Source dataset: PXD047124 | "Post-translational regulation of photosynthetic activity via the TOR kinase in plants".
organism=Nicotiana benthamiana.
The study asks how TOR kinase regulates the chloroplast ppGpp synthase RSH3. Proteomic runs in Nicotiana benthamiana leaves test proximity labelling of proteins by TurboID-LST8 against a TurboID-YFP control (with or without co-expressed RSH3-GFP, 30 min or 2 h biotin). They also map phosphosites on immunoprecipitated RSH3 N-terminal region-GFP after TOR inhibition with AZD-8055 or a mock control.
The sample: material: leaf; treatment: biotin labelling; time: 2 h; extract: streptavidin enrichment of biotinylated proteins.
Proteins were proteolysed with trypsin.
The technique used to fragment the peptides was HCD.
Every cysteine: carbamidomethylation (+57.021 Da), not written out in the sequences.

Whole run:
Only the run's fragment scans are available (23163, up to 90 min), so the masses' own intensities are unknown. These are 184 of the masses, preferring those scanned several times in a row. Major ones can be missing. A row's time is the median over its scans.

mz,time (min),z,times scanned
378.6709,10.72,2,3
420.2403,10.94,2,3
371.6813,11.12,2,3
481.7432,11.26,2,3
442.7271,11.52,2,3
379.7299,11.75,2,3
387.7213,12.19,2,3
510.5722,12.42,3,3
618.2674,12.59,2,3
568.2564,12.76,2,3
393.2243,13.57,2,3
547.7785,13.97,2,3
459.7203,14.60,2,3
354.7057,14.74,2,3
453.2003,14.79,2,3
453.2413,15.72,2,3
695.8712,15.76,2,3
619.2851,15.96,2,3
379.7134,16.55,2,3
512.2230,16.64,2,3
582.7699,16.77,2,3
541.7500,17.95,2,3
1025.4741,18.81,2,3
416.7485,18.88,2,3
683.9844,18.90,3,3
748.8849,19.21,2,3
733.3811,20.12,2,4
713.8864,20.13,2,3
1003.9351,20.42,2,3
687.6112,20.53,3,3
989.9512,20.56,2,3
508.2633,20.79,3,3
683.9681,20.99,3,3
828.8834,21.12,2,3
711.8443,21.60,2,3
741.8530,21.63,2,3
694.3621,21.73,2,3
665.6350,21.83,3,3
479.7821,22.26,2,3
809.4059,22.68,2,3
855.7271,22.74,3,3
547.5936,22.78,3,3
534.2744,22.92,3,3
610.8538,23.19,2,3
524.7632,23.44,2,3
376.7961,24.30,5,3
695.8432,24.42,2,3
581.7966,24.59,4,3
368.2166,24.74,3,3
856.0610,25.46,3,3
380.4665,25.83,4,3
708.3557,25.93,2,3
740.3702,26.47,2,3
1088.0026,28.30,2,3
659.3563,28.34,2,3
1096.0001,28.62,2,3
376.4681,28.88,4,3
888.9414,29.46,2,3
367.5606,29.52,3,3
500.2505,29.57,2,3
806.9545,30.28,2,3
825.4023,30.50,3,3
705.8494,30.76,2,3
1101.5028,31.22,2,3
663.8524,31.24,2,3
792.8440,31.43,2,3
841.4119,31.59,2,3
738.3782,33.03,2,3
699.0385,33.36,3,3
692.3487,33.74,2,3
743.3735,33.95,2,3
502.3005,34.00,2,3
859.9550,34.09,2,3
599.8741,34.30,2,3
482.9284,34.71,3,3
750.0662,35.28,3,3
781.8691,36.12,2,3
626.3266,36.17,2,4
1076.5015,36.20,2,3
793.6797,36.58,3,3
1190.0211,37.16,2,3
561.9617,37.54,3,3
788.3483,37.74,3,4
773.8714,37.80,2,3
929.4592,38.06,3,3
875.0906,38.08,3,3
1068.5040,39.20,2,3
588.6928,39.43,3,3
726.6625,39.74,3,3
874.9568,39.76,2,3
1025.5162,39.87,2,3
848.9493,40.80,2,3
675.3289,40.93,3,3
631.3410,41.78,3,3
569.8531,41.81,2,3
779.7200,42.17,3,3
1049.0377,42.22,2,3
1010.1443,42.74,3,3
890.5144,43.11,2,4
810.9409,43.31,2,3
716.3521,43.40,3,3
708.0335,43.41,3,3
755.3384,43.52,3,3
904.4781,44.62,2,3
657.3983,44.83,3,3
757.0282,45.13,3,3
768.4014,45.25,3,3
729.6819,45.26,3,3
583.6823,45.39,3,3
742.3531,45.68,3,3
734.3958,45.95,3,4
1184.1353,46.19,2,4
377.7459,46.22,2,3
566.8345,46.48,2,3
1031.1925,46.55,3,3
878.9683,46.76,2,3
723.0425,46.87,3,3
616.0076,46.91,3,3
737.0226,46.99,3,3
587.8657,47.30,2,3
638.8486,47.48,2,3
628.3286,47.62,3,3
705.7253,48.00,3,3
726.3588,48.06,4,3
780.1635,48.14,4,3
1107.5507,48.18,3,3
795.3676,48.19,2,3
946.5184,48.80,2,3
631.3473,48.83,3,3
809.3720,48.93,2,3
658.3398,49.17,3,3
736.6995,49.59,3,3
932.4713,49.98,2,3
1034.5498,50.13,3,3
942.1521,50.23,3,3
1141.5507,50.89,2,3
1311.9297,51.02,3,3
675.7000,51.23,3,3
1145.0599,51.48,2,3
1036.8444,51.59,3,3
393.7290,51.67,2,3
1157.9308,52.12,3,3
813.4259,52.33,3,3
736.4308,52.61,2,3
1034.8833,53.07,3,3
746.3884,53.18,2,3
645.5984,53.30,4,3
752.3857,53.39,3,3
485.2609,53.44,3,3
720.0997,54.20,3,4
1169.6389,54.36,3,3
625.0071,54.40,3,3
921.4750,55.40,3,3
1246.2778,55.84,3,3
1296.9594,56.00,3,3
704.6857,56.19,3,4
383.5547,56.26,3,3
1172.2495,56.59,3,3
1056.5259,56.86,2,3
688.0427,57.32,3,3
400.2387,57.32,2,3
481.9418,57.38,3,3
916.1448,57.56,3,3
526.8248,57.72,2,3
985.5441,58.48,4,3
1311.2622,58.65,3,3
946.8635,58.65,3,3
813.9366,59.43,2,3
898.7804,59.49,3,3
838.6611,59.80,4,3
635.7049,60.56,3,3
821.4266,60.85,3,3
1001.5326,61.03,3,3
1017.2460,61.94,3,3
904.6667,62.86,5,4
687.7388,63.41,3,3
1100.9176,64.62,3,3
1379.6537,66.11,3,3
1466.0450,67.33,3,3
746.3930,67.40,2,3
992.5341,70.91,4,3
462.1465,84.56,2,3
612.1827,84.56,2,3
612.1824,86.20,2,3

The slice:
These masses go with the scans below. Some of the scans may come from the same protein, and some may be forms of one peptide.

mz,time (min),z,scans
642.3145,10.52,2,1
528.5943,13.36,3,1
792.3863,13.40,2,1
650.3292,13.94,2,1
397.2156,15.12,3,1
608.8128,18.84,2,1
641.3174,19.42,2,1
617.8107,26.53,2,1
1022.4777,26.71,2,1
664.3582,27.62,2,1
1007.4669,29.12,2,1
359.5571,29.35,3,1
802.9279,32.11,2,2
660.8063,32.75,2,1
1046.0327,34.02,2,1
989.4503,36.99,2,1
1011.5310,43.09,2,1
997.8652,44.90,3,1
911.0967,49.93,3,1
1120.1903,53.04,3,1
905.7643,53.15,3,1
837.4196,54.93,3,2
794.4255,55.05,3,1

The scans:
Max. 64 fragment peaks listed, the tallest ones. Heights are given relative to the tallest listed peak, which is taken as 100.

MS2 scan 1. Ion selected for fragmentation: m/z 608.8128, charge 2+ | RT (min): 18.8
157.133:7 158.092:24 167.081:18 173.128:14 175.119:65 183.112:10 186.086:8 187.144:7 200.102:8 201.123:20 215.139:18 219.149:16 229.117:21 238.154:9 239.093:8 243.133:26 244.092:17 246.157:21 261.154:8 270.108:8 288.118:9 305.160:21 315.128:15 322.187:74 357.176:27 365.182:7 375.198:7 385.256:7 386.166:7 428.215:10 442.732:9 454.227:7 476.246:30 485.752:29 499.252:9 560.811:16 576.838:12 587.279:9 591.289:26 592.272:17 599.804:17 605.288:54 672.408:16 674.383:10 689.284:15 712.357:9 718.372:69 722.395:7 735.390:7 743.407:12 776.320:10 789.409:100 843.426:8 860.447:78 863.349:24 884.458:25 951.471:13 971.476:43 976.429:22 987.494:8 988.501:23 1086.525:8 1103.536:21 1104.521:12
Putative peptide: LDQAALETEAR (99%)
Protein: Kinesin-like protein KCA2 (LOC104232399, A0A1U7WVG1, Nicotiana sylvestris)
Identified fragments:
157.133 7 ?
158.092 24 y1-17
167.081 18 ?
173.128 14 ?
175.119 65 y1
183.112 10 ?
186.086 8 ?
187.144 7 ?
200.102 8 int(QA)
201.123 20 a2
215.139 18 int(LE-28)
219.149 16 ?
229.117 21 b2
238.154 9 ?
239.093 8 ?
243.133 26 int(LE)
244.092 17 int(DQ)
246.157 21 y2
261.154 8 ?
270.108 8 ?
288.118 9 ?
305.160 21 ?
315.128 15 int(DQA)
322.187 74 ?
357.176 27 b3
365.182 7 ?
375.198 7 y3
385.256 7 ?
386.166 7 int(DQAA)
428.215 10 b4
442.732 9 ?
454.227 7 ?
476.246 30 y4
485.752 29 y9-18^2+
499.252 9 b5
560.811 16 ?
576.838 12 ?
587.279 9 y5-18
591.289 26 ?
592.272 17 ?
599.804 17 p-18^2+
605.288 54 y5
672.408 16 ?
674.383 10 ?
689.284 15 ?
712.357 9 ?
718.372 69 y6
722.395 7 ?
735.390 7 ?
743.407 12 ?
776.320 10 ?
789.409 100 y7
843.426 8 y8-17
860.447 78 y8
863.349 24 ?
884.458 25 ?
951.471 13 ?
971.476 43 b9
976.429 22 ?
987.494 8 ?
988.501 23 y9
1086.525 8 ?
1103.536 21 y10
1104.521 12 ?

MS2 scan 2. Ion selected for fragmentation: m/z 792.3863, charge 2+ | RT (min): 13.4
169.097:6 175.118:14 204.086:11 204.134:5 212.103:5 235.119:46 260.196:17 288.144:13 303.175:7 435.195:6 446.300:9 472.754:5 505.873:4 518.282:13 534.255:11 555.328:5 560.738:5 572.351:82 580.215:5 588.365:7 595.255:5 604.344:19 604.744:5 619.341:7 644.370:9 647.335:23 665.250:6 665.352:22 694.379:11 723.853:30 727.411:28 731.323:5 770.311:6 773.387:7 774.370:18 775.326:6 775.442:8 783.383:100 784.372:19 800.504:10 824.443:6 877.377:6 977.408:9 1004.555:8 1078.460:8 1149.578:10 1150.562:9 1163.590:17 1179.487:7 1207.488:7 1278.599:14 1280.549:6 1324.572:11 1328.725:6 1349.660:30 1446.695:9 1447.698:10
Putative peptide: HPAESTNASNESVLK (90%)
Protein: Pyruvate kinase (LOC104216056, A0A1U7VR12, Nicotiana sylvestris)
Identified fragments:
169.097 6 int(PA)
175.118 14 ?
204.086 11 ?
204.134 5 ?
212.103 5 ?
235.119 46 b2
260.196 17 y2
288.144 13 b3-18
303.175 7 ?
435.195 6 b4
446.300 9 y4
472.754 5 ?
505.873 4 ?
518.282 13 ?
534.255 11 ?
555.328 5 ?
560.738 5 b11-18^2+
572.351 82 ?
580.215 5 ?
588.365 7 ?
595.255 5 ?
604.344 19 ?
604.744 5 b12-17^2+
619.341 7 ?
644.370 9 ?
647.335 23 ?
665.250 6 ?
665.352 22 ?
694.379 11 ?
723.853 30 y14^2+
727.411 28 ?
731.323 5 ?
770.311 6 ?
773.387 7 ?
774.370 18 ?
775.326 6 ?
775.442 8 ?
783.383 100 p-18^2+
784.372 19 ?
800.504 10 ?
824.443 6 ?
877.377 6 b9-18
977.408 9 ?
1004.555 8 ?
1078.460 8 ?
1149.578 10 y11
1150.562 9 ?
1163.590 17 ?
1179.487 7 ?
1207.488 7 b12-18
1278.599 14 y12
1280.549 6 ?
1324.572 11 b13
1328.725 6 ?
1349.660 30 y13
1446.695 9 y14
1447.698 10 y14 isotope

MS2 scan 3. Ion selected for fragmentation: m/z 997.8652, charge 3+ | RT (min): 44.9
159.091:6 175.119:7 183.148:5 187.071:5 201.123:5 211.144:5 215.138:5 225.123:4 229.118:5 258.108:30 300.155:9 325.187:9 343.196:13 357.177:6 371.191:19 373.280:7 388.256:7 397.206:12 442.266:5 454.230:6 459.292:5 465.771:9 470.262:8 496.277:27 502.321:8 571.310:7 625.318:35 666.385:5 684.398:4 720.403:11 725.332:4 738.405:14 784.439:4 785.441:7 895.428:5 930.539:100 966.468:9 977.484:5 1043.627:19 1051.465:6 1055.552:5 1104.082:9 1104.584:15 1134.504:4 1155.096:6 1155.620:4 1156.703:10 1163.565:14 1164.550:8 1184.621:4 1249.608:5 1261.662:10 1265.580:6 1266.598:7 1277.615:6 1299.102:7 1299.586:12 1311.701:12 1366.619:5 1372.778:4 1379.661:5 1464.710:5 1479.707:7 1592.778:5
Putative peptide: ADAIVTLTPHQGQEASSELLPINFAGLAK (99%)
Protein: Pyruvate kinase (LOC104216056, A0A1U7VR12, Nicotiana sylvestris)
Identified fragments:
159.091 6 ?
175.119 7 ?
183.148 5 int(LP-28)
187.071 5 b2
201.123 5 y2-17
211.144 5 int(LP)
215.138 5 int(TL)
225.123 4 ?
229.118 5 ?
258.108 30 b3
300.155 9 int(DAI)
325.187 9 int(PIN)
343.196 13 a4
357.177 6 ?
371.191 19 b4
373.280 7 ?
388.256 7 y4
397.206 12 ?
442.266 5 y5-17
454.230 6 ?
459.292 5 y5
465.771 9 y9^2+
470.262 8 b5
496.277 27 ?
502.321 8 ?
571.310 7 b6
625.318 35 ?
666.385 5 b7-18
684.398 4 b7
720.403 11 y7
725.332 4 ?
738.405 14 ?
784.439 4 ?
785.441 7 b8
895.428 5 ?
930.539 100 y9
966.468 9 b19-17^2+
977.484 5 ?
1043.627 19 y10
1051.465 6 ?
1055.552 5 y20^2+
1104.082 9 y21^2+
1104.584 15 y21^2+ isotope
1134.504 4 ?
1155.096 6 ?
1155.620 4 ?
1156.703 10 y11
1163.565 14 ?
1164.550 8 ?
1184.621 4 b23-18^2+
1249.608 5 ?
1261.662 10 y24^2+
1265.580 6 ?
1266.598 7 ?
1277.615 6 ?
1299.102 7 ?
1299.586 12 ?
1311.701 12 ?
1366.619 5 ?
1372.778 4 y13
1379.661 5 ?
1464.710 5 ?
1479.707 7 ?
1592.778 5 ?

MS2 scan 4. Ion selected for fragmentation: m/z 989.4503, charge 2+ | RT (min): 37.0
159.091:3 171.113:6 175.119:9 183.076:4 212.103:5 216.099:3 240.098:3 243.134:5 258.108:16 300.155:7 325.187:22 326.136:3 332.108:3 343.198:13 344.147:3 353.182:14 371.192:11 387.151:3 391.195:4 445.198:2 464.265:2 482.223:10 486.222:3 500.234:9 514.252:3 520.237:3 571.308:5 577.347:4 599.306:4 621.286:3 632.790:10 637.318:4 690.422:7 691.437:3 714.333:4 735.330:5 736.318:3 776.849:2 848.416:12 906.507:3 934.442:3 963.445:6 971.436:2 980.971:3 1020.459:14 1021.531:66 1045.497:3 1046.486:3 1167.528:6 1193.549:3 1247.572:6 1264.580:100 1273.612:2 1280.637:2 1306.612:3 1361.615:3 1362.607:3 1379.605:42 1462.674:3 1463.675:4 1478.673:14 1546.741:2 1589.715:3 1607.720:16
Putative peptide: EAGIEVDPFGDLNTESER (90%)
Protein: aspartate--tRNA ligase (LOC104238567, A0A1U7XK50, Nicotiana sylvestris)
Identified fragments:
159.091 3 ?
171.113 6 int(GI)
175.119 9 y1
183.076 4 b2-18
212.103 5 ?
216.099 3 int(NT)
240.098 3 b3-18
243.134 5 int(IE)
258.108 16 b3
300.155 7 int(GIE)
325.187 22 ?
326.136 3 int(EVD-18)
332.108 3 ?
343.198 13 a4
344.147 3 int(EVD)
353.182 14 b4-18
371.192 11 b4
387.151 3 ?
391.195 4 y3
445.198 2 ?
464.265 2 ?
482.223 10 b5-18
486.222 3 ?
500.234 9 b5
514.252 3 ?
520.237 3 y4
571.308 5 a6
577.347 4 ?
599.306 4 b6
621.286 3 y5
632.790 10 y11^2+
637.318 4 ?
690.422 7 ?
691.437 3 ?
714.333 4 b7
735.330 5 y6
736.318 3 ?
776.849 2 ?
848.416 12 y7
906.507 3 ?
934.442 3 ?
963.445 6 y8
971.436 2 ?
980.971 3 ?
1020.459 14 y9
1021.531 66 ?
1045.497 3 ?
1046.486 3 ?
1167.528 6 y10
1193.549 3 ?
1247.572 6 y11-17
1264.580 100 y11
1273.612 2 ?
1280.637 2 ?
1306.612 3 ?
1361.615 3 y12-18
1362.607 3 y12-18 isotope
1379.605 42 y12
1462.674 3 ?
1463.675 4 ?
1478.673 14 y13
1546.741 2 ?
1589.715 3 y14-18
1607.720 16 y14

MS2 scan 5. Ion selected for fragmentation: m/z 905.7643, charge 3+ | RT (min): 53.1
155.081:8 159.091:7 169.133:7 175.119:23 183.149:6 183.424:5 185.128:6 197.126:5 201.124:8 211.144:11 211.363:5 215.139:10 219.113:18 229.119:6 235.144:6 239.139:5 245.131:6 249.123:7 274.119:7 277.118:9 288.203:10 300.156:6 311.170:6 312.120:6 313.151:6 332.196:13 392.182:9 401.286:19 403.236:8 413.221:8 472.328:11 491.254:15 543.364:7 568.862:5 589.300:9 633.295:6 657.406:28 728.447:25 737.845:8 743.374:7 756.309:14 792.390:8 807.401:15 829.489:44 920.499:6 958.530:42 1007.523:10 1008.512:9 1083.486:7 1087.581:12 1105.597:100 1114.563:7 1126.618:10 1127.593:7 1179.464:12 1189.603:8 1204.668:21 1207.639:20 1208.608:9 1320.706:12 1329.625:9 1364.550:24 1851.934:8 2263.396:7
Putative peptide: FALADAGDGMDDANFVFETANAAILR (99%)
Protein: leucine--tRNA ligase (LOC107805395, A0A1S4B7I8, Nicotiana tabacum)
Identified fragments:
155.081 8 ?
159.091 7 ?
169.133 7 ?
175.119 23 y1
183.149 6 ?
183.424 5 ?
185.128 6 int(AL)
197.126 5 ?
201.124 8 ?
211.144 11 ?
211.363 5 ?
215.139 10 ?
219.113 18 b2
229.119 6 ?
235.144 6 ?
239.139 5 ?
245.131 6 ?
249.123 7 int(FE-28)
274.119 7 ?
277.118 9 int(FE)
288.203 10 y2
300.156 6 int(LAD)
311.170 6 ?
312.120 6 ?
313.151 6 ?
332.196 13 b3
392.182 9 ?
401.286 19 y3
403.236 8 b4
413.221 8 ?
472.328 11 y4
491.254 15 ?
543.364 7 y5
568.862 5 ?
589.300 9 b6
633.295 6 ?
657.406 28 y6
728.447 25 y7
737.845 8 ?
743.374 7 ?
756.309 14 ?
792.390 8 ?
807.401 15 ?
829.489 44 y8
920.499 6 ?
958.530 42 y9
1007.523 10 ?
1008.512 9 ?
1083.486 7 ?
1087.581 12 y10-18
1105.597 100 y10
1114.563 7 ?
1126.618 10 ?
1127.593 7 ?
1179.464 12 b12
1189.603 8 ?
1204.668 21 y11
1207.639 20 ?
1208.608 9 ?
1320.706 12 ?
1329.625 9 ?
1364.550 24 b14
1851.934 8 ?
2263.396 7 ?

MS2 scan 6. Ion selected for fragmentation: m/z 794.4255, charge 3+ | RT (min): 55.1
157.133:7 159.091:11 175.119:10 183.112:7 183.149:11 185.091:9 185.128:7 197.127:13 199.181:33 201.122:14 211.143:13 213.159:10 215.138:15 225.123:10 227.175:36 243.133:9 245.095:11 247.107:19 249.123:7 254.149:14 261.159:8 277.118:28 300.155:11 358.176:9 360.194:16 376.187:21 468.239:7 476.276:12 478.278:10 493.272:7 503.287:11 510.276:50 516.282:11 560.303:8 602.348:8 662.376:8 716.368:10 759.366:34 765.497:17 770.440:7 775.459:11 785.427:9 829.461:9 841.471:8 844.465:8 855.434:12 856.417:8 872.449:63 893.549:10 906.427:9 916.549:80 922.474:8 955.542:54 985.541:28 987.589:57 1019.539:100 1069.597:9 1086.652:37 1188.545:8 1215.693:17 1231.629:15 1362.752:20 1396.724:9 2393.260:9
Putative peptide: SPLAFNEIIYTLPM[+15.9949]LSVLTDK (99%)
Protein: leucine--tRNA ligase (LOC107805395, A0A1S4B7I8, Nicotiana tabacum)
Identified fragments:
157.133 7 ?
159.091 11 ?
175.119 10 ?
183.112 7 ?
183.149 11 ?
185.091 9 b2
185.128 7 ?
197.127 13 ?
199.181 33 ?
201.122 14 ?
211.143 13 ?
213.159 10 ?
215.138 15 ?
225.123 10 ?
227.175 36 ?
243.133 9 ?
245.095 11 ?
247.107 19 ?
249.123 7 ?
254.149 14 ?
261.159 8 ?
277.118 28 ?
300.155 11 ?
358.176 9 ?
360.194 16 ?
376.187 21 ?
468.239 7 ?
476.276 12 y4
478.278 10 y9-64^2+
493.272 7 ?
503.287 11 ?
510.276 50 y9^2+
516.282 11 b5
560.303 8 ?
602.348 8 ?
662.376 8 y6
716.368 10 ?
759.366 34 b7
765.497 17 ?
770.440 7 ?
775.459 11 y7
785.427 9 ?
829.461 9 ?
841.471 8 ?
844.465 8 ?
855.434 12 b8-17
856.417 8 ?
872.449 63 b8
893.549 10 ?
906.427 9 ?
916.549 80 ?
922.474 8 y8
955.542 54 y9-64
985.541 28 b9
987.589 57 ?
1019.539 100 y9
1069.597 9 ?
1086.652 37 ?
1188.545 8 ?
1215.693 17 ?
1231.629 15 b11-18
1362.752 20 b12
1396.724 9 y12
2393.260 9 ?
Likely co-fragmented peptide: LLFEVAPLGFLIEK, charge 2, m/z 794.97; its peaks: 227.175: b2 | 503.287: b4 | 770.440: b7 | 916.549: y8 | 987.589: y9 | 1086.652: y10 | 1215.693: y11

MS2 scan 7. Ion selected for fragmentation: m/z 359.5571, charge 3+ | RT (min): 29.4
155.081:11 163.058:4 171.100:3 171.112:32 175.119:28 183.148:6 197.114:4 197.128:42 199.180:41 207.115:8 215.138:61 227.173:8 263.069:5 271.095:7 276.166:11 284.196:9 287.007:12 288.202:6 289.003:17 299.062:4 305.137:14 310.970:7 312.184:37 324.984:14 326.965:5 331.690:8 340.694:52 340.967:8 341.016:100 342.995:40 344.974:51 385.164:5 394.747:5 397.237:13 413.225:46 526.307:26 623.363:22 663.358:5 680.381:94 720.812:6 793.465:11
Putative peptide: GILLGPLHTR (99%)
Protein: aldehyde dehydrogenase (NAD(+)) (LOC104236891, A0A1U7XQP3, Nicotiana sylvestris)
Identified fragments:
155.081 11 int(GP)
163.058 4 ?
171.100 3 ?
171.112 32 b2
175.119 28 y1
183.148 6 ?
197.114 4 ?
197.128 42 ?
199.180 41 int(IL-28)
207.115 8 y3^2+
215.138 61 ?
227.173 8 int(IL)
263.069 5 ?
271.095 7 ?
276.166 11 y2
284.196 9 b3
287.007 12 ?
288.202 6 ?
289.003 17 ?
299.062 4 ?
305.137 14 ?
310.970 7 ?
312.184 37 y5^2+
324.984 14 ?
326.965 5 ?
331.690 8 y6-18^2+
340.694 52 y6^2+
340.967 8 ?
341.016 100 ?
342.995 40 ?
344.974 51 ?
385.164 5 ?
394.747 5 ?
397.237 13 y7^2+
413.225 46 y3
526.307 26 y4
623.363 22 y5
663.358 5 y6-17
680.381 94 y6
720.812 6 ?
793.465 11 y7

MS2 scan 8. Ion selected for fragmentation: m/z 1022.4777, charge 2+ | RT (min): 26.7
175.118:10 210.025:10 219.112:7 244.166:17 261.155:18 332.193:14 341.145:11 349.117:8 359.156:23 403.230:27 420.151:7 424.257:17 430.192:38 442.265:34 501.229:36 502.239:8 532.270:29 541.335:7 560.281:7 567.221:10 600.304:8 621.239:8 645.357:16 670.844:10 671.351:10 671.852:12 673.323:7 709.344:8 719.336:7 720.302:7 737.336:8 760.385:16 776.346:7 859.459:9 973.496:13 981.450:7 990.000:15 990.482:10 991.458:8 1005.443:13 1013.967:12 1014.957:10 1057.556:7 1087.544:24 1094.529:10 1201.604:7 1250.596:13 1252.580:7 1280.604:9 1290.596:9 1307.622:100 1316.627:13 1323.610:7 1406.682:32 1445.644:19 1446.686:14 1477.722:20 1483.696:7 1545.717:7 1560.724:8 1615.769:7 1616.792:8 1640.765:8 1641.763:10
Putative peptide: not identified

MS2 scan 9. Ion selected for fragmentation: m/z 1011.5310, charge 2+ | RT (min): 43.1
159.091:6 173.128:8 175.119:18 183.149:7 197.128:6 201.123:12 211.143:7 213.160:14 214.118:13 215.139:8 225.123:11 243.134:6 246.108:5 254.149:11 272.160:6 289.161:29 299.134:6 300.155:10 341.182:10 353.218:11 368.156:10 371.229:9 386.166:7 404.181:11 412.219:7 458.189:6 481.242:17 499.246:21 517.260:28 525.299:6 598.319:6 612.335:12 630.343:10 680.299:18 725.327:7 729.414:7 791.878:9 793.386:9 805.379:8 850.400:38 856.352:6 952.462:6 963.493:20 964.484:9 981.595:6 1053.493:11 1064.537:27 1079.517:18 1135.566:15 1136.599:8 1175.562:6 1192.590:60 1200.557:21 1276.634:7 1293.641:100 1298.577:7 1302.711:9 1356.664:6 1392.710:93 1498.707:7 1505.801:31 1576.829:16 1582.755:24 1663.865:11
Putative peptide: LSSASAIVTGATLGIFEDNR (95%)
Protein: Leucine aminopeptidase 2, chloroplastic (LOC104241851, A0A1U7Y8G1, Nicotiana sylvestris)
Identified fragments:
159.091 6 ?
173.128 8 a2
175.119 18 y1
183.149 7 ?
197.128 6 int(TL-18)
201.123 12 b2
211.143 7 ?
213.160 14 int(IV)
214.118 13 ?
215.139 8 int(TL)
225.123 11 ?
243.134 6 ?
246.108 5 int(SSA)
254.149 11 int(SAI-18)
272.160 6 int(SAI)
289.161 29 y2
299.134 6 ?
300.155 10 ?
341.182 10 b4-18
353.218 11 ?
368.156 10 ?
371.229 9 int(SAIV)
386.166 7 ?
404.181 11 ?
412.219 7 ?
458.189 6 ?
481.242 17 ?
499.246 21 b6-18
517.260 28 b6
525.299 6 ?
598.319 6 ?
612.335 12 b7-18
630.343 10 b7
680.299 18 y5
725.327 7 ?
729.414 7 b8
791.878 9 ?
793.386 9 y6
805.379 8 ?
850.400 38 y7
856.352 6 ?
952.462 6 ?
963.493 20 y8
964.484 9 ?
981.595 6 ?
1053.493 11 ?
1064.537 27 y9
1079.517 18 ?
1135.566 15 y10
1136.599 8 ?
1175.562 6 y11-17
1192.590 60 y11
1200.557 21 ?
1276.634 7 ?
1293.641 100 y12
1298.577 7 ?
1302.711 9 ?
1356.664 6 ?
1392.710 93 y13
1498.707 7 ?
1505.801 31 y14
1576.829 16 y15
1582.755 24 ?
1663.865 11 y16

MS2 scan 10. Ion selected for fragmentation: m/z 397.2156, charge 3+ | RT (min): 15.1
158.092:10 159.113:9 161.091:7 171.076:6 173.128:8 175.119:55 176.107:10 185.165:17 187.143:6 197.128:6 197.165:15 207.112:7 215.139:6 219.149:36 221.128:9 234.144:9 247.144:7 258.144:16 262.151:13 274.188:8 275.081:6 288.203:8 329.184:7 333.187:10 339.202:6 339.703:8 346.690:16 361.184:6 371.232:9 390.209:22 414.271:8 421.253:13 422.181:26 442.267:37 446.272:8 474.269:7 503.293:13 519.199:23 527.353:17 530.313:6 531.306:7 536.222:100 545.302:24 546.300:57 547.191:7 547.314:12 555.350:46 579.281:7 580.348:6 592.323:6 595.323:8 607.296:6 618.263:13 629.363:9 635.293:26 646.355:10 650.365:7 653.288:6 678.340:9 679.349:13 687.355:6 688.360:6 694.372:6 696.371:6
Putative peptide: KEAILVNCSR (99%)
Protein: glycerate dehydrogenase (LOC104231464, A0A1U7X7A4, Nicotiana sylvestris)
Identified fragments:
158.092 10 y1-17
159.113 9 ?
161.091 7 ?
171.076 6 ?
173.128 8 ?
175.119 55 y1
176.107 10 ?
185.165 17 ?
187.143 6 ?
197.128 6 ?
197.165 15 ?
207.112 7 ?
215.139 6 ?
219.149 36 ?
221.128 9 ?
234.144 9 ?
247.144 7 ?
258.144 16 b2
262.151 13 y2
274.188 8 ?
275.081 6 int(NC)
288.203 8 ?
329.184 7 b3
333.187 10 ?
339.202 6 ?
339.703 8 ?
346.690 16 ?
361.184 6 ?
371.232 9 ?
390.209 22 ?
414.271 8 a4
421.253 13 ?
422.181 26 y3
442.267 37 b4
446.272 8 ?
474.269 7 ?
503.293 13 ?
519.199 23 y4-17
527.353 17 a5
530.313 6 ?
531.306 7 ?
536.222 100 y4
545.302 24 ?
546.300 57 ?
547.191 7 ?
547.314 12 ?
555.350 46 b5
579.281 7 ?
580.348 6 ?
592.323 6 ?
595.323 8 p^2+
607.296 6 ?
618.263 13 y5-17
629.363 9 ?
635.293 26 y5
646.355 10 ?
650.365 7 ?
653.288 6 ?
678.340 9 ?
679.349 13 ?
687.355 6 ?
688.360 6 ?
694.372 6 ?
696.371 6 ?

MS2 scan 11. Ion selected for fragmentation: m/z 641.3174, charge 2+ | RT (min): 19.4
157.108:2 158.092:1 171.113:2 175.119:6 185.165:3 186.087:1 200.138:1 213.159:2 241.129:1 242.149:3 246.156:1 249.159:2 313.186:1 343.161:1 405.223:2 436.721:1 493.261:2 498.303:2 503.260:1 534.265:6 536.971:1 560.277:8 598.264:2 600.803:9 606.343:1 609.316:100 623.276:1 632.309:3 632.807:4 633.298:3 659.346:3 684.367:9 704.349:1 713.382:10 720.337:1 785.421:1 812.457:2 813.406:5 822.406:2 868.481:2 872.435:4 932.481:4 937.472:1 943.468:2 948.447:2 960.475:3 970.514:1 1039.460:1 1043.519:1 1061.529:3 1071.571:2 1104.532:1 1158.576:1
Putative peptide: RIVEADEFM[+15.9949]R (99%)
Protein: glycerate dehydrogenase (LOC104231464, A0A1U7X7A4, Nicotiana sylvestris)
Identified fragments:
157.108 2 y1-18
158.092 1 y1-17
171.113 2 ?
175.119 6 y1
185.165 3 ?
186.087 1 ?
200.138 1 ?
213.159 2 ?
241.129 1 ?
242.149 3 ?
246.156 1 ?
249.159 2 ?
313.186 1 ?
343.161 1 ?
405.223 2 y3-64
436.721 1 ?
493.261 2 ?
498.303 2 b4
503.260 1 ?
534.265 6 y4-64
536.971 1 ?
560.277 8 ?
598.264 2 y4
600.803 9 ?
606.343 1 ?
609.316 100 p-64^2+
623.276 1 ?
632.309 3 p-18^2+
632.807 4 p-17^2+
633.298 3 ?
659.346 3 ?
684.367 9 b6
704.349 1 ?
713.382 10 ?
720.337 1 ?
785.421 1 ?
812.457 2 ?
813.406 5 b7
822.406 2 ?
868.481 2 ?
872.435 4 ?
932.481 4 a8
937.472 1 ?
943.468 2 ?
948.447 2 y8-64
960.475 3 b8
970.514 1 ?
1039.460 1 ?
1043.519 1 b9-64
1061.529 3 y9-64
1071.571 2 ?
1104.532 1 ?
1158.576 1 ?

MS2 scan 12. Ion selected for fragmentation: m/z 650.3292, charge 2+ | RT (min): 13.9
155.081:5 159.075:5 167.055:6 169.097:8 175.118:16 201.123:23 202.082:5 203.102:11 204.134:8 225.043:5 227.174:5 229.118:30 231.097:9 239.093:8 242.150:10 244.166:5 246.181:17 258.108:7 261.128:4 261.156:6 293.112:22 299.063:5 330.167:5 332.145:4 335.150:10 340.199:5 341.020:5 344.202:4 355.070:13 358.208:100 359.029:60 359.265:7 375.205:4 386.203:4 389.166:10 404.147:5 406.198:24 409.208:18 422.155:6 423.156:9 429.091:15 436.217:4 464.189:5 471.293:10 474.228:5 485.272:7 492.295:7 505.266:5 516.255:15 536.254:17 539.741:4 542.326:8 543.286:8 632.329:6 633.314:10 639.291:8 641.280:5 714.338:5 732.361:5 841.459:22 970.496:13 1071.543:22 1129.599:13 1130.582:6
Putative peptide: VETEGNQAIPGGK (99%)
Protein: a variant or close relative of leucine--tRNA ligase (LOC107805395, A0A1S4B7I8, Nicotiana tabacum)
Identified fragments:
155.081 5 ?
159.075 5 ?
167.055 6 ?
169.097 8 ?
175.118 16 ?
201.123 23 a2
202.082 5 ?
203.102 11 ?
204.134 8 y2
225.043 5 ?
227.174 5 ?
229.118 30 b2
231.097 9 ?
239.093 8 ?
242.150 10 ?
244.166 5 ?
246.181 17 ?
258.108 7 ?
261.128 4 ?
261.156 6 y3
293.112 22 ?
299.063 5 ?
330.167 5 b3
332.145 4 ?
335.150 10 ?
340.199 5 y4-18
341.020 5 ?
344.202 4 ?
355.070 13 ?
358.208 100 y4
359.029 60 ?
359.265 7 ?
375.205 4 ?
386.203 4 ?
389.166 10 ?
404.147 5 ?
406.198 24 ?
409.208 18 ?
422.155 6 ?
423.156 9 ?
429.091 15 ?
436.217 4 ?
464.189 5 ?
471.293 10 y5
474.228 5 ?
485.272 7 ?
492.295 7 ?
505.266 5 ?
516.255 15 ?
536.254 17 ?
539.741 4 ?
542.326 8 y6
543.286 8 ?
632.329 6 ?
633.314 10 ?
639.291 8 ?
641.280 5 ?
714.338 5 ?
732.361 5 ?
841.459 22 y9
970.496 13 y10
1071.543 22 y11
1129.599 13 ?
1130.582 6 ?

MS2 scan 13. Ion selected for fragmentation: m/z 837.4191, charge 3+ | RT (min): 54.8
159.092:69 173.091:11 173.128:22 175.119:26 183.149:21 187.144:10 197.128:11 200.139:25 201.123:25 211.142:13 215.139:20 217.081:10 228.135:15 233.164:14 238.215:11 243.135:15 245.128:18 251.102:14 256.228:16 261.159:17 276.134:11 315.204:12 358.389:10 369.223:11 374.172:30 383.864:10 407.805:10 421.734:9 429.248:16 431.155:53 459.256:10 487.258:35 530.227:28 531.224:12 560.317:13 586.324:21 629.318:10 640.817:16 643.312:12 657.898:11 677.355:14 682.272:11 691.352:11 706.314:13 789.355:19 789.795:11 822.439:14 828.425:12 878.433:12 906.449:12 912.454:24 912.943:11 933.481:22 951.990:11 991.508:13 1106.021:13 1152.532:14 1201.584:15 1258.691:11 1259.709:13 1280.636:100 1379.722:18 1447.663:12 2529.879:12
Putative peptide: DEWVLPFEIVPIINHPDFGDR picked at isotope +2 (85%); other (15%)
Protein: a variant or close relative of leucine--tRNA ligase (LOC107805395, A0A1S4B7I8, Nicotiana tabacum)
Identified fragments:
159.092 69 immonium W
173.091 11 ?
173.128 22 ?
175.119 26 y1
183.149 21 ?
187.144 10 ?
197.128 11 ?
200.139 25 ?
201.123 25 ?
211.142 13 ?
215.139 20 ?
217.081 10 a2
228.135 15 ?
233.164 14 ?
238.215 11 ?
243.135 15 ?
245.128 18 ?
251.102 14 ?
256.228 16 ?
261.159 17 ?
276.134 11 ?
315.204 12 ?
358.389 10 ?
369.223 11 ?
374.172 30 int(PFE)
383.864 10 ?
407.805 10 ?
421.734 9 ?
429.248 16 ?
431.155 53 b3
459.256 10 ?
487.258 35 int(LPFE)
530.227 28 b4
531.224 12 ?
560.317 13 ?
586.324 21 int(PFEIV)
629.318 10 ?
640.817 16 y11^2+
643.312 12 b5
657.898 11 ?
677.355 14 ?
682.272 11 ?
691.352 11 ?
706.314 13 y6
789.355 19 ?
789.795 11 ?
822.439 14 ?
828.425 12 ?
878.433 12 ?
906.449 12 ?
912.454 24 ?
912.943 11 ?
933.481 22 y16^2+
951.990 11 ?
991.508 13 ?
1106.021 13 ?
1152.532 14 ?
1201.584 15 ?
1258.691 11 ?
1259.709 13 ?
1280.636 100 y11
1379.722 18 ?
1447.663 12 ?
2529.879 12 ?

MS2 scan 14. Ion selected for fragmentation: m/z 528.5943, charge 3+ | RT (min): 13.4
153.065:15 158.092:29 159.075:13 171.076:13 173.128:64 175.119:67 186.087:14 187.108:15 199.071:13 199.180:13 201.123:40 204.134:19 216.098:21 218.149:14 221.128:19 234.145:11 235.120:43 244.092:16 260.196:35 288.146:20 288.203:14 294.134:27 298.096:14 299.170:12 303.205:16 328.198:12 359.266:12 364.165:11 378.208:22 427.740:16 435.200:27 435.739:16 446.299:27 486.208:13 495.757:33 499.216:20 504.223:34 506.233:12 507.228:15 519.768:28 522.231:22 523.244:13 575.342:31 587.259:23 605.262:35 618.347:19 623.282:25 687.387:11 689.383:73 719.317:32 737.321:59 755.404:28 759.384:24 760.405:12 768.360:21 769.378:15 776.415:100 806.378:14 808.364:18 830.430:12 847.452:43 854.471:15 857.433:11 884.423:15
The same neutral mass as scan 2, in a different charge state and at about the same time. The peaks in common include scan 2's b2, b4, y2 and y4.
Putative peptide: HPAESTNASNESVLK (99%)
Protein: Pyruvate kinase (LOC104216056, A0A1U7VR12, Nicotiana sylvestris)
Identified fragments:
153.065 15 ?
158.092 29 int(NA-28)
159.075 13 int(AS)
171.076 13 ?
173.128 64 ?
175.119 67 ?
186.087 14 int(NA)
187.108 15 int(SV)
199.071 13 ?
199.180 13 ?
201.123 40 ?
204.134 19 ?
216.098 21 int(TN)
218.149 14 ?
221.128 19 ?
234.145 11 ?
235.120 43 b2
244.092 16 int(NE)
260.196 35 y2
288.146 20 b3-18
288.203 14 ?
294.134 27 ?
298.096 14 ?
299.170 12 ?
303.205 16 ?
328.198 12 ?
359.266 12 y3
364.165 11 ?
378.208 22 ?
427.740 16 ?
435.200 27 b4
435.739 16 ?
446.299 27 y4
486.208 13 ?
495.757 33 ?
499.216 20 ?
504.223 34 b5-18
506.233 12 ?
507.228 15 ?
519.768 28 ?
522.231 22 b5
523.244 13 ?
575.342 31 y5
587.259 23 ?
605.262 35 b6-18
618.347 19 ?
623.282 25 b6
687.387 11 ?
689.383 73 y6
719.317 32 b7-18
737.321 59 b7
755.404 28 ?
759.384 24 y7-17
760.405 12 ?
768.360 21 ?
769.378 15 ?
776.415 100 y7
806.378 14 ?
808.364 18 b8
830.430 12 y8-17
847.452 43 y8
854.471 15 ?
857.433 11 ?
884.423 15 ?

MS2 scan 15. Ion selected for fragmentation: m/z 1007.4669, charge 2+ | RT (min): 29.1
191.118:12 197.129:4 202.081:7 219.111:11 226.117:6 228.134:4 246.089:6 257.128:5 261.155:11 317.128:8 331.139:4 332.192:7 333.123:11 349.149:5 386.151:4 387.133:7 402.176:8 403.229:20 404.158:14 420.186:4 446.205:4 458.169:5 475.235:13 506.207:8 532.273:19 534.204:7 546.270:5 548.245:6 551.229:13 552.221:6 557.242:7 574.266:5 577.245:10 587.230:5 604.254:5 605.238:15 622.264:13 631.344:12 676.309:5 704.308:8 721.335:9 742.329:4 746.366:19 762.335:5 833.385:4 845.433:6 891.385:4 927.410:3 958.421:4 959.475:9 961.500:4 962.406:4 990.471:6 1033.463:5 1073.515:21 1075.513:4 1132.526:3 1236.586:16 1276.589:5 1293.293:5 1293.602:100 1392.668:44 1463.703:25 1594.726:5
Putative peptide: AFSNMAVGYNNVDVEAANK (99%)
Protein: glycerate dehydrogenase (LOC104231464, A0A1U7X7A4, Nicotiana sylvestris)
Identified fragments:
191.118 12 a2
197.129 4 ?
202.081 7 int(SN)
219.111 11 b2
226.117 6 ?
228.134 4 int(AVG)
246.089 6 int(NM)
257.128 5 ?
261.155 11 y2
317.128 8 int(NMA)
331.139 4 int(FSN-18)
332.192 7 y3
333.123 11 int(SNM)
349.149 5 int(FSN)
386.151 4 ?
387.133 7 ?
402.176 8 b4-18
403.229 20 y4
404.158 14 int(SNMA)
420.186 4 b4
446.205 4 ?
458.169 5 ?
475.235 13 ?
506.207 8 ?
532.273 19 y5
534.204 7 b5-17
546.270 5 ?
548.245 6 ?
551.229 13 b5
552.221 6 ?
557.242 7 ?
574.266 5 ?
577.245 10 ?
587.230 5 ?
604.254 5 b6-18
605.238 15 b6-17
622.264 13 b6
631.344 12 y6
676.309 5 ?
704.308 8 b7-17
721.335 9 b7
742.329 4 ?
746.366 19 y7
762.335 5 ?
833.385 4 ?
845.433 6 y8
891.385 4 ?
927.410 3 ?
958.421 4 ?
959.475 9 y9
961.500 4 ?
962.406 4 ?
990.471 6 ?
1033.463 5 ?
1073.515 21 y10
1075.513 4 ?
1132.526 3 ?
1236.586 16 y11
1276.589 5 y12-17
1293.293 5 ?
1293.602 100 y12
1392.668 44 y13
1463.703 25 y14
1594.726 5 y15

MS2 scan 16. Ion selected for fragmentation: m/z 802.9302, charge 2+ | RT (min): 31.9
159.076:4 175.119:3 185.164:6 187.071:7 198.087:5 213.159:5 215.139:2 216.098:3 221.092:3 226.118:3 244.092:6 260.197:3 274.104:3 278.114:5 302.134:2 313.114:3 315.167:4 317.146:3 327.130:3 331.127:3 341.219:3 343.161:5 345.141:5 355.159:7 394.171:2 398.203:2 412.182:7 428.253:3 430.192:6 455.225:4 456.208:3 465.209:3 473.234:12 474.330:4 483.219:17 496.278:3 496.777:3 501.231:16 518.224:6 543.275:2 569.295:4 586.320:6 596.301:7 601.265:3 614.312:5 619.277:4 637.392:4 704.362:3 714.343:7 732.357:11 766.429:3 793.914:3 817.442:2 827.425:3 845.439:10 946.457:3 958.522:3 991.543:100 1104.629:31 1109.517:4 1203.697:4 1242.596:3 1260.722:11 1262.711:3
Putative peptide: ASGEGVIPQEYTLIK (99%)
Protein: leucine--tRNA ligase (LOC107805395, A0A1S4B7I8, Nicotiana tabacum)
Identified fragments:
159.076 4 b2
175.119 3 ?
185.164 6 int(VI-28)
187.071 7 int(GE)
198.087 5 b3-18
213.159 5 int(VI)
215.139 2 int(TL)
216.098 3 b3
221.092 3 ?
226.118 3 int(PQ)
244.092 6 int(GEG)
260.197 3 y2
274.104 3 int(SGE)
278.114 5 ?
302.134 2 ?
313.114 3 ?
315.167 4 ?
317.146 3 a4
327.130 3 b4-18
331.127 3 int(SGEG)
341.219 3 ?
343.161 5 int(GEGV)
345.141 5 b4
355.159 7 int(PQE)
394.171 2 ?
398.203 2 ?
412.182 7 ?
428.253 3 ?
430.192 6 ?
455.225 4 ?
456.208 3 ?
465.209 3 ?
473.234 12 a6
474.330 4 y4
483.219 17 b6-18
496.278 3 y8^2+
496.777 3 y8^2+ isotope
501.231 16 b6
518.224 6 int(PQEY)
543.275 2 ?
569.295 4 ?
586.320 6 a7
596.301 7 b7-18
601.265 3 ?
614.312 5 b7
619.277 4 int(PQEYT)
637.392 4 y5
704.362 3 ?
714.343 7 ?
732.357 11 int(PQEYTL)
766.429 3 y6
793.914 3 ?
817.442 2 ?
827.425 3 ?
845.439 10 ?
946.457 3 ?
958.522 3 ?
991.543 100 y8
1104.629 31 y9
1109.517 4 ?
1203.697 4 y10
1242.596 3 ?
1260.722 11 y11
1262.711 3 ?

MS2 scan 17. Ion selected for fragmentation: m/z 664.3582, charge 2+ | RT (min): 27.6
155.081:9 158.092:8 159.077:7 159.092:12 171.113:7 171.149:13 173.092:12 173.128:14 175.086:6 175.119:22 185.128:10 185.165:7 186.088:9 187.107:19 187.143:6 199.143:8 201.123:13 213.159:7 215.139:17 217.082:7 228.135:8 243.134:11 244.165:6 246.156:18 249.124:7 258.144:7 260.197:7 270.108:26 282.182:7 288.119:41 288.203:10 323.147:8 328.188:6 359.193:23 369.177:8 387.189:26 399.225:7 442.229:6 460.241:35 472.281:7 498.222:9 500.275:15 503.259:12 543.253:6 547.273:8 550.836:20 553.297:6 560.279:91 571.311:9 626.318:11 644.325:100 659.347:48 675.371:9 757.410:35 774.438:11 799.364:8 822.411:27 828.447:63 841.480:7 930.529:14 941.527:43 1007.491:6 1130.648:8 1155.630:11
Putative peptide: ATDVLALPSPTDK (99%)
Protein: Kinesin-like protein KCA2 (LOC104232399, A0A1U7WVG1, Nicotiana sylvestris)
Identified fragments:
155.081 9 b2-18
158.092 8 ?
159.077 7 ?
159.092 12 ?
171.113 7 ?
171.149 13 ?
173.092 12 b2
173.128 14 ?
175.086 6 ?
175.119 22 ?
185.128 10 int(LA)
185.165 7 int(VL-28)
186.088 9 ?
187.107 19 ?
187.143 6 ?
199.143 8 ?
201.123 13 ?
213.159 7 int(VL)
215.139 17 ?
217.082 7 int(TD)
228.135 8 ?
243.134 11 ?
244.165 6 ?
246.156 18 ?
249.124 7 ?
258.144 7 ?
260.197 7 ?
270.108 26 b3-18
282.182 7 int(ALP)
288.119 41 b3
288.203 10 ?
323.147 8 ?
328.188 6 int(DVL)
359.193 23 a4
369.177 8 b4-18
387.189 26 b4
399.225 7 int(DVLA)
442.229 6 y4-18
460.241 35 y4
472.281 7 a5
498.222 9 int(PSPTD)
500.275 15 b5
503.259 12 ?
543.253 6 ?
547.273 8 y5
550.836 20 ?
553.297 6 b6-18
560.279 91 ?
571.311 9 b6
626.318 11 y6-18
644.325 100 y6
659.347 48 ?
675.371 9 ?
757.410 35 y7
774.438 11 ?
799.364 8 ?
822.411 27 ?
828.447 63 y8
841.480 7 ?
930.529 14 ?
941.527 43 y9
1007.491 6 ?
1130.648 8 ?
1155.630 11 y11

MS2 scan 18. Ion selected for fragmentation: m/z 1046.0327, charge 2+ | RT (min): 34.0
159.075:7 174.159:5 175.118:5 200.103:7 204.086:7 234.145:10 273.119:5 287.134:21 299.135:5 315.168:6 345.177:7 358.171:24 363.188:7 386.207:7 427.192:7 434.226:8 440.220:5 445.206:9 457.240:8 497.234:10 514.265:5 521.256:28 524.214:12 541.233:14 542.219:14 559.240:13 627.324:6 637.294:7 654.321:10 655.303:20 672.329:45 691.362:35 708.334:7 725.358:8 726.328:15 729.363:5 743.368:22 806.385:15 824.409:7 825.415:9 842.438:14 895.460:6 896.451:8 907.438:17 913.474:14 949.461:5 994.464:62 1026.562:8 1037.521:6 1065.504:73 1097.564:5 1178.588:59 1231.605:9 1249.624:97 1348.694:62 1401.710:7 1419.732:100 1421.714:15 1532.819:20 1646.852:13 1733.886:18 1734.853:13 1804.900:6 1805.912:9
Putative peptide: SAQASNIAVALASTDGLSAESK (99%)
Protein: Leucine aminopeptidase 2, chloroplastic (LOC104241851, A0A1U7Y8G1, Nicotiana sylvestris)
Identified fragments:
159.075 7 b2
174.159 5 ?
175.118 5 ?
200.103 7 int(AQ)
204.086 7 ?
234.145 10 y2
273.119 5 int(ASN)
287.134 21 b3
299.135 5 ?
315.168 6 int(SNI)
345.177 7 y3-18
358.171 24 b4
363.188 7 y3
386.207 7 ?
427.192 7 b5-18
434.226 8 y4
440.220 5 ?
445.206 9 b5
457.240 8 ?
497.234 10 ?
514.265 5 ?
521.256 28 y5
524.214 12 ?
541.233 14 b6-18
542.219 14 b6-17
559.240 13 b6
627.324 6 ?
637.294 7 ?
654.321 10 b7-18
655.303 20 b7-17
672.329 45 b7
691.362 35 y7
708.334 7 ?
725.358 8 b8-18
726.328 15 ?
729.363 5 ?
743.368 22 b8
806.385 15 y8
824.409 7 ?
825.415 9 b9-17
842.438 14 b9
895.460 6 b10-18
896.451 8 b10-17
907.438 17 y9
913.474 14 b10
949.461 5 ?
994.464 62 y10
1026.562 8 b11
1037.521 6 p-17^2+
1065.504 73 y11
1097.564 5 ?
1178.588 59 y12
1231.605 9 y13-18
1249.624 97 y13
1348.694 62 y14
1401.710 7 y15-18
1419.732 100 y15
1421.714 15 ?
1532.819 20 y16
1646.852 13 y17
1733.886 18 y18
1734.853 13 ?
1804.900 6 y19
1805.912 9 y19 isotope

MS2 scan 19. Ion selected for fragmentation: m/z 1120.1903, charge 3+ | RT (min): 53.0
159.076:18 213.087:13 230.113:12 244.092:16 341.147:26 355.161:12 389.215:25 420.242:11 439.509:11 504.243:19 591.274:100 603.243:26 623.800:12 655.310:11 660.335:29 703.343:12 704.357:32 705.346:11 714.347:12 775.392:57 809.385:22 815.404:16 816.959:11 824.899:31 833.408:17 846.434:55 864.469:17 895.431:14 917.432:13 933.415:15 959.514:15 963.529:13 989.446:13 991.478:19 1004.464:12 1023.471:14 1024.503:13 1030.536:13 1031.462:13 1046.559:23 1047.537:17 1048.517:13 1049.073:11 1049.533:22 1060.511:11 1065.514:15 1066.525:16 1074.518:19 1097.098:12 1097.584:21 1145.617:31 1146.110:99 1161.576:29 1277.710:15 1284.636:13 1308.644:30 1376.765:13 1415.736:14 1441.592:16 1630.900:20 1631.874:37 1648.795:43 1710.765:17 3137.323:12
Putative peptide: TTPAGEYLTSALNEFDPDQFDSLAAISDGANK (90%)
Protein: Kinesin-like protein KCA2 (LOC104232399, A0A1U7WVG1, Nicotiana sylvestris)
Identified fragments:
159.076 18 ?
213.087 13 ?
230.113 12 ?
244.092 16 int(DGA)
341.147 26 int(PDQ)
355.161 12 int(PAGE)
389.215 25 y4
420.242 11 ?
439.509 11 ?
504.243 19 y5
591.274 100 y6
603.243 26 int(PDQFD)
623.800 12 ?
655.310 11 ?
660.335 29 ?
703.343 12 ?
704.357 32 y7
705.346 11 ?
714.347 12 ?
775.392 57 y8
809.385 22 ?
815.404 16 b8-18
816.959 11 ?
824.899 31 y16^2+
833.408 17 b8
846.434 55 y9
864.469 17 ?
895.431 14 ?
917.432 13 ?
933.415 15 ?
959.514 15 y10
963.529 13 ?
989.446 13 ?
991.478 19 ?
1004.464 12 ?
1023.471 14 ?
1024.503 13 ?
1030.536 13 ?
1031.462 13 ?
1046.559 23 y11
1047.537 17 ?
1048.517 13 ?
1049.073 11 ?
1049.533 22 ?
1060.511 11 ?
1065.514 15 ?
1066.525 16 ?
1074.518 19 b11-18
1097.098 12 ?
1097.584 21 ?
1145.617 31 ?
1146.110 99 ?
1161.576 29 y12
1277.710 15 ?
1284.636 13 ?
1308.644 30 y13
1376.765 13 ?
1415.736 14 ?
1441.592 16 ?
1630.900 20 ?
1631.874 37 ?
1648.795 43 y16
1710.765 17 b16
3137.323 12 ?

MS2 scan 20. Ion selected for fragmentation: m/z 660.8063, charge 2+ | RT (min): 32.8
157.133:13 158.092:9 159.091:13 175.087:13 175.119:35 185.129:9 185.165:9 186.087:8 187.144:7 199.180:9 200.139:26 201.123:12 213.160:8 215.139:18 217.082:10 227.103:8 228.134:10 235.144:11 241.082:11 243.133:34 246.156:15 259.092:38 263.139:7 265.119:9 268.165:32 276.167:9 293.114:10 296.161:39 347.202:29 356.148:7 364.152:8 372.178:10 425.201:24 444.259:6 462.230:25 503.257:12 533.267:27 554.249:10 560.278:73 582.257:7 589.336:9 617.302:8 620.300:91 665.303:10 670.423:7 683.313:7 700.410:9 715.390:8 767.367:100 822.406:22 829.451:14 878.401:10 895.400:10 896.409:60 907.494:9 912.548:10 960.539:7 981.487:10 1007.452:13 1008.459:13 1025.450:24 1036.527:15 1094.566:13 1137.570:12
Putative peptide: [-17.0265]-QAIEEFSADATR (99%)
Protein: leucine--tRNA ligase (LOC107805395, A0A1S4B7I8, Nicotiana tabacum)
Identified fragments:
157.133 13 int(AI-28)
158.092 9 y1-17
159.091 13 ?
175.087 13 ?
175.119 35 y1
185.129 9 int(AI)
185.165 9 ?
186.087 8 ?
187.144 7 ?
199.180 9 ?
200.139 26 ?
201.123 12 ?
213.160 8 ?
215.139 18 int(IE-28)
217.082 10 ?
227.103 8 ?
228.134 10 ?
235.144 11 ?
241.082 11 int(EE-18)
243.133 34 int(IE)
246.156 15 ?
259.092 38 int(EE)
263.139 7 ?
265.119 9 ?
268.165 32 a3
276.167 9 y2
293.114 10 ?
296.161 39 b3
347.202 29 y3
356.148 7 ?
364.152 8 int(EFS)
372.178 10 int(IEE)
425.201 24 b4
444.259 6 ?
462.230 25 y4
503.257 12 ?
533.267 27 y5
554.249 10 b5
560.278 73 ?
582.257 7 ?
589.336 9 ?
617.302 8 ?
620.300 91 y6
665.303 10 ?
670.423 7 ?
683.313 7 ?
700.410 9 ?
715.390 8 ?
767.367 100 y7
822.406 22 ?
829.451 14 ?
878.401 10 y8-18
895.400 10 ?
896.409 60 y8
907.494 9 ?
912.548 10 ?
960.539 7 ?
981.487 10 ?
1007.452 13 y9-18
1008.459 13 y9-18 isotope
1025.450 24 y9
1036.527 15 ?
1094.566 13 ?
1137.570 12 ?

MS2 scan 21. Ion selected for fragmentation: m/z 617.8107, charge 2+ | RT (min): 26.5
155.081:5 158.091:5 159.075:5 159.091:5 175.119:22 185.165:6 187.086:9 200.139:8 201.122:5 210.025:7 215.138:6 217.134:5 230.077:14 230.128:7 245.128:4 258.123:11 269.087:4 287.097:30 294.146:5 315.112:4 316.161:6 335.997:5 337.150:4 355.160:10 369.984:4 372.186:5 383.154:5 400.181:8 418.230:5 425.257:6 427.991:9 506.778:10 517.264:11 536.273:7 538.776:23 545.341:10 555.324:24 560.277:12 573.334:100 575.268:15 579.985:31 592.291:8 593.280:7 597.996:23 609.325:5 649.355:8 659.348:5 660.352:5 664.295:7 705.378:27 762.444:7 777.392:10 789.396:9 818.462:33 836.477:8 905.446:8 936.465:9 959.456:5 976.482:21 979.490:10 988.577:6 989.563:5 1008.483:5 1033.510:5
Putative peptide: TGPGCLIELM[+15.9949]K (90%)
Protein: Leucine aminopeptidase 2, chloroplastic (LOC104241851, A0A1U7Y8G1, Nicotiana sylvestris)
Identified fragments:
155.081 5 ?
158.091 5 ?
159.075 5 b2
159.091 5 ?
175.119 22 ?
185.165 6 ?
187.086 9 ?
200.139 8 ?
201.122 5 ?
210.025 7 ?
215.138 6 ?
217.134 5 ?
230.077 14 ?
230.128 7 ?
245.128 4 ?
258.123 11 ?
269.087 4 ?
287.097 30 ?
294.146 5 y2
315.112 4 ?
316.161 6 ?
335.997 5 ?
337.150 4 ?
355.160 10 ?
369.984 4 ?
372.186 5 ?
383.154 5 ?
400.181 8 ?
418.230 5 ?
425.257 6 ?
427.991 9 ?
506.778 10 y9-64^2+
517.264 11 ?
536.273 7 y4
538.776 23 y9^2+
545.341 10 ?
555.324 24 ?
560.277 12 ?
573.334 100 ?
575.268 15 ?
579.985 31 ?
592.291 8 ?
593.280 7 ?
597.996 23 ?
609.325 5 ?
649.355 8 y5
659.348 5 ?
660.352 5 ?
664.295 7 ?
705.378 27 ?
762.444 7 y6
777.392 10 ?
789.396 9 ?
818.462 33 ?
836.477 8 ?
905.446 8 y7-17
936.465 9 ?
959.456 5 ?
976.482 21 ?
979.490 10 y8
988.577 6 ?
989.563 5 ?
1008.483 5 ?
1033.510 5 ?

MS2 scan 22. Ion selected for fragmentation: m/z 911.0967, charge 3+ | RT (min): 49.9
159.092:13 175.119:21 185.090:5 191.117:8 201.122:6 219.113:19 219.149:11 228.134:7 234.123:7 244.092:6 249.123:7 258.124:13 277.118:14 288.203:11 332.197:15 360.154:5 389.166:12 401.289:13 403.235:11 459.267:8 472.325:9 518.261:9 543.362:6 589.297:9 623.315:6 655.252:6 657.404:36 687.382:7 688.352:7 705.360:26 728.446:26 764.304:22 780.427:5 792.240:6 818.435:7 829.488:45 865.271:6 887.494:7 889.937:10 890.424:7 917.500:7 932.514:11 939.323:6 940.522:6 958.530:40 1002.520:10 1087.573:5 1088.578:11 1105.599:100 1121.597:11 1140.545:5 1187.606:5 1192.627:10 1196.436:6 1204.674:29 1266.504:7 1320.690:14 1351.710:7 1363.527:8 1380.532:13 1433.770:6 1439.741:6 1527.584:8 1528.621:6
Compared with scan 5, this peptide measures about 16.00 Da heavier. Recurring here: scan 5's y4, y5, y6, y7, y8, y9, y10 and y11. Moved by the same mass: that scan's b14 to 1380.532.
Putative peptide: FALADAGDGM[+15.9949]DDANFVFETANAAILR (99%)
Protein: leucine--tRNA ligase (LOC107805395, A0A1S4B7I8, Nicotiana tabacum)
Identified fragments:
159.092 13 ?
175.119 21 y1
185.090 5 ?
191.117 8 a2
201.122 6 ?
219.113 19 b2
219.149 11 ?
228.134 7 ?
234.123 7 ?
244.092 6 int(DAG)
249.123 7 int(FE-28)
258.124 13 ?
277.118 14 int(FE)
288.203 11 y2
332.197 15 b3
360.154 5 ?
389.166 12 ?
401.289 13 y3
403.235 11 b4
459.267 8 ?
472.325 9 y4
518.261 9 b5
543.362 6 y5
589.297 9 b6
623.315 6 ?
655.252 6 ?
657.404 36 y6
687.382 7 ?
688.352 7 ?
705.360 26 ?
728.446 26 y7
764.304 22 ?
780.427 5 ?
792.240 6 ?
818.435 7 ?
829.488 45 y8
865.271 6 ?
887.494 7 ?
889.937 10 ?
890.424 7 ?
917.500 7 ?
932.514 11 ?
939.323 6 ?
940.522 6 y9-18
958.530 40 y9
1002.520 10 ?
1087.573 5 ?
1088.578 11 y10-17
1105.599 100 y10
1121.597 11 ?
1140.545 5 ?
1187.606 5 ?
1192.627 10 ?
1196.436 6 ?
1204.674 29 y11
1266.504 7 b13
1320.690 14 ?
1351.710 7 ?
1363.527 8 ?
1380.532 13 b14
1433.770 6 ?
1439.741 6 ?
1527.584 8 ?
1528.621 6 ?
Likely co-fragmented peptide: WAMLGAAGFVIPEAFNK, charge 2, m/z 911.47; its peaks: 258.124: b2 | 389.166: b3 | 705.360: y6 | 818.435: y7 | 1121.597: y10 | 1320.690: y13 | 1433.770: y14

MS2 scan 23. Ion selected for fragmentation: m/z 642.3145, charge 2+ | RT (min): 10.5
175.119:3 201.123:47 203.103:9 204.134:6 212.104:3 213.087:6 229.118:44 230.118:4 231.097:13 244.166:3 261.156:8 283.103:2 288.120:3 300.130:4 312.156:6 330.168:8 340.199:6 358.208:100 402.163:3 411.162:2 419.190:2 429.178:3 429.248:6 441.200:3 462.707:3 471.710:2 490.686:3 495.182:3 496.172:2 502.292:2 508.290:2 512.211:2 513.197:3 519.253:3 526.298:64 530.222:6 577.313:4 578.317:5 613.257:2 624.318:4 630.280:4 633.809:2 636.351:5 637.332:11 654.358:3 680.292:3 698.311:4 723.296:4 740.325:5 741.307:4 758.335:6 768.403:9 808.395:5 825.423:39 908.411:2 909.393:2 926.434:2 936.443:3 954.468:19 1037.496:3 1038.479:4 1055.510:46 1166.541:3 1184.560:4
Putative peptide: VETEGNQPAPGGK (99%)
Protein: leucine--tRNA ligase (LOC107805395, A0A1S4B7I8, Nicotiana tabacum)
Identified fragments:
175.119 3 ?
201.123 47 a2
203.103 9 int(ET-28)
204.134 6 y2
212.104 3 int(PGG)
213.087 6 int(ET-18)
229.118 44 b2
230.118 4 ?
231.097 13 int(ET)
244.166 3 ?
261.156 8 y3
283.103 2 ?
288.120 3 int(TEG)
300.130 4 int(GNQ)
312.156 6 b3-18
330.168 8 b3
340.199 6 y4-18
358.208 100 y4
402.163 3 int(TEGN)
411.162 2 ?
419.190 2 ?
429.178 3 int(EGNQ)
429.248 6 y5
441.200 3 b4-18
462.707 3 ?
471.710 2 ?
490.686 3 ?
495.182 3 ?
496.172 2 ?
502.292 2 ?
508.290 2 ?
512.211 2 ?
513.197 3 ?
519.253 3 y11-18^2+
526.298 64 y6
530.222 6 ?
577.313 4 ?
578.317 5 ?
613.257 2 b6-17
624.318 4 ?
630.280 4 b6
633.809 2 p-17^2+
636.351 5 ?
637.332 11 y7-17
654.358 3 y7
680.292 3 ?
698.311 4 ?
723.296 4 ?
740.325 5 b7-18
741.307 4 b7-17
758.335 6 b7
768.403 9 y8
808.395 5 y9-17
825.423 39 y9
908.411 2 b9-18
909.393 2 b9-17
926.434 2 b9
936.443 3 y10-18
954.468 19 y10
1037.496 3 y11-18
1038.479 4 y11-17
1055.510 46 y11
1166.541 3 y12-18
1184.560 4 y12

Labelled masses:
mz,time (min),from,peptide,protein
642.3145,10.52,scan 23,VETEGNQPAPGGK,leucine--tRNA ligase (A0A1S4B7I8)
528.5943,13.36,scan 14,HPAESTNASNESVLK,Pyruvate kinase (A0A1U7VR12)
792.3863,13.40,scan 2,HPAESTNASNESVLK,Pyruvate kinase (A0A1U7VR12)
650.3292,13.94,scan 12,VETEGNQAIPGGK,a variant or close relative of leucine--tRNA ligase (A0A1S4B7I8)
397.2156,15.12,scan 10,KEAILVNCSR,glycerate dehydrogenase (A0A1U7X7A4)
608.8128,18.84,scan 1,LDQAALETEAR,Kinesin-like protein KCA2 (A0A1U7WVG1)
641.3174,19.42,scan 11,RIVEADEFM[+15.9949]R,glycerate dehydrogenase (A0A1U7X7A4)
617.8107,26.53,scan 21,TGPGCLIELM[+15.9949]K,"Leucine aminopeptidase 2, chloroplastic (A0A1U7Y8G1)"
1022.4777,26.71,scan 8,not assigned,-
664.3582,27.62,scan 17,ATDVLALPSPTDK,Kinesin-like protein KCA2 (A0A1U7WVG1)
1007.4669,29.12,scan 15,AFSNMAVGYNNVDVEAANK,glycerate dehydrogenase (A0A1U7X7A4)
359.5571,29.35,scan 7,GILLGPLHTR,aldehyde dehydrogenase (NAD(+)) (A0A1U7XQP3)
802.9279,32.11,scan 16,ASGEGVIPQEYTLIK,leucine--tRNA ligase (A0A1S4B7I8)
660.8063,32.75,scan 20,[-17.0265]-QAIEEFSADATR,leucine--tRNA ligase (A0A1S4B7I8)
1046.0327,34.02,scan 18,SAQASNIAVALASTDGLSAESK,"Leucine aminopeptidase 2, chloroplastic (A0A1U7Y8G1)"
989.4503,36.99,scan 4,EAGIEVDPFGDLNTESER,aspartate--tRNA ligase (A0A1U7XK50)
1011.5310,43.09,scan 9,LSSASAIVTGATLGIFEDNR,"Leucine aminopeptidase 2, chloroplastic (A0A1U7Y8G1)"
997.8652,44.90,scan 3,ADAIVTLTPHQGQEASSELLPINFAGLAK,Pyruvate kinase (A0A1U7VR12)
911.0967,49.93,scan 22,FALADAGDGM[+15.9949]DDANFVFETANAAILR,leucine--tRNA ligase (A0A1S4B7I8)
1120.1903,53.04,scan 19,TTPAGEYLTSALNEFDPDQFDSLAAISDGANK,Kinesin-like protein KCA2 (A0A1U7WVG1)
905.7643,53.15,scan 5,FALADAGDGMDDANFVFETANAAILR,leucine--tRNA ligase (A0A1S4B7I8)
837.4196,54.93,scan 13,DEWVLPFEIVPIINHPDFGDR picked at isotope +2,a variant or close relative of leucine--tRNA ligase (A0A1S4B7I8)
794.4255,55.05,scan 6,SPLAFNEIIYTLPM[+15.9949]LSVLTDK,leucine--tRNA ligase (A0A1S4B7I8)

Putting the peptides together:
- Scans 1, 17 and 19: 3 peptides of Kinesin-like protein KCA2 (LOC104232399, A0A1U7WVG1, Nicotiana sylvestris). These scans cover residues 118-128, 699-711 and 728-759 of its 1299 residues.
- Scans 2, 3 and 14: 2 peptides of Pyruvate kinase (LOC104216056, A0A1U7VR12, Nicotiana sylvestris). These scans cover residues 112-140 and 476-490 of its 527 residues.
- Scans 5, 6, 12, 13, 16, 20, 22 and 23: 7 peptides of leucine--tRNA ligase (LOC107805395, A0A1S4B7I8, Nicotiana tabacum) or of its close relatives.
- Scans 9, 18 and 21: 3 peptides of Leucine aminopeptidase 2, chloroplastic (LOC104241851, A0A1U7Y8G1, Nicotiana sylvestris). These scans cover residues 179-220 and 357-367 of its 576 residues.
- Scans 10, 11 and 15: 3 peptides of glycerate dehydrogenase (LOC104231464, A0A1U7X7A4, Nicotiana sylvestris). These scans cover residues 89-107, 137-146 and 264-273 of its 386 residues.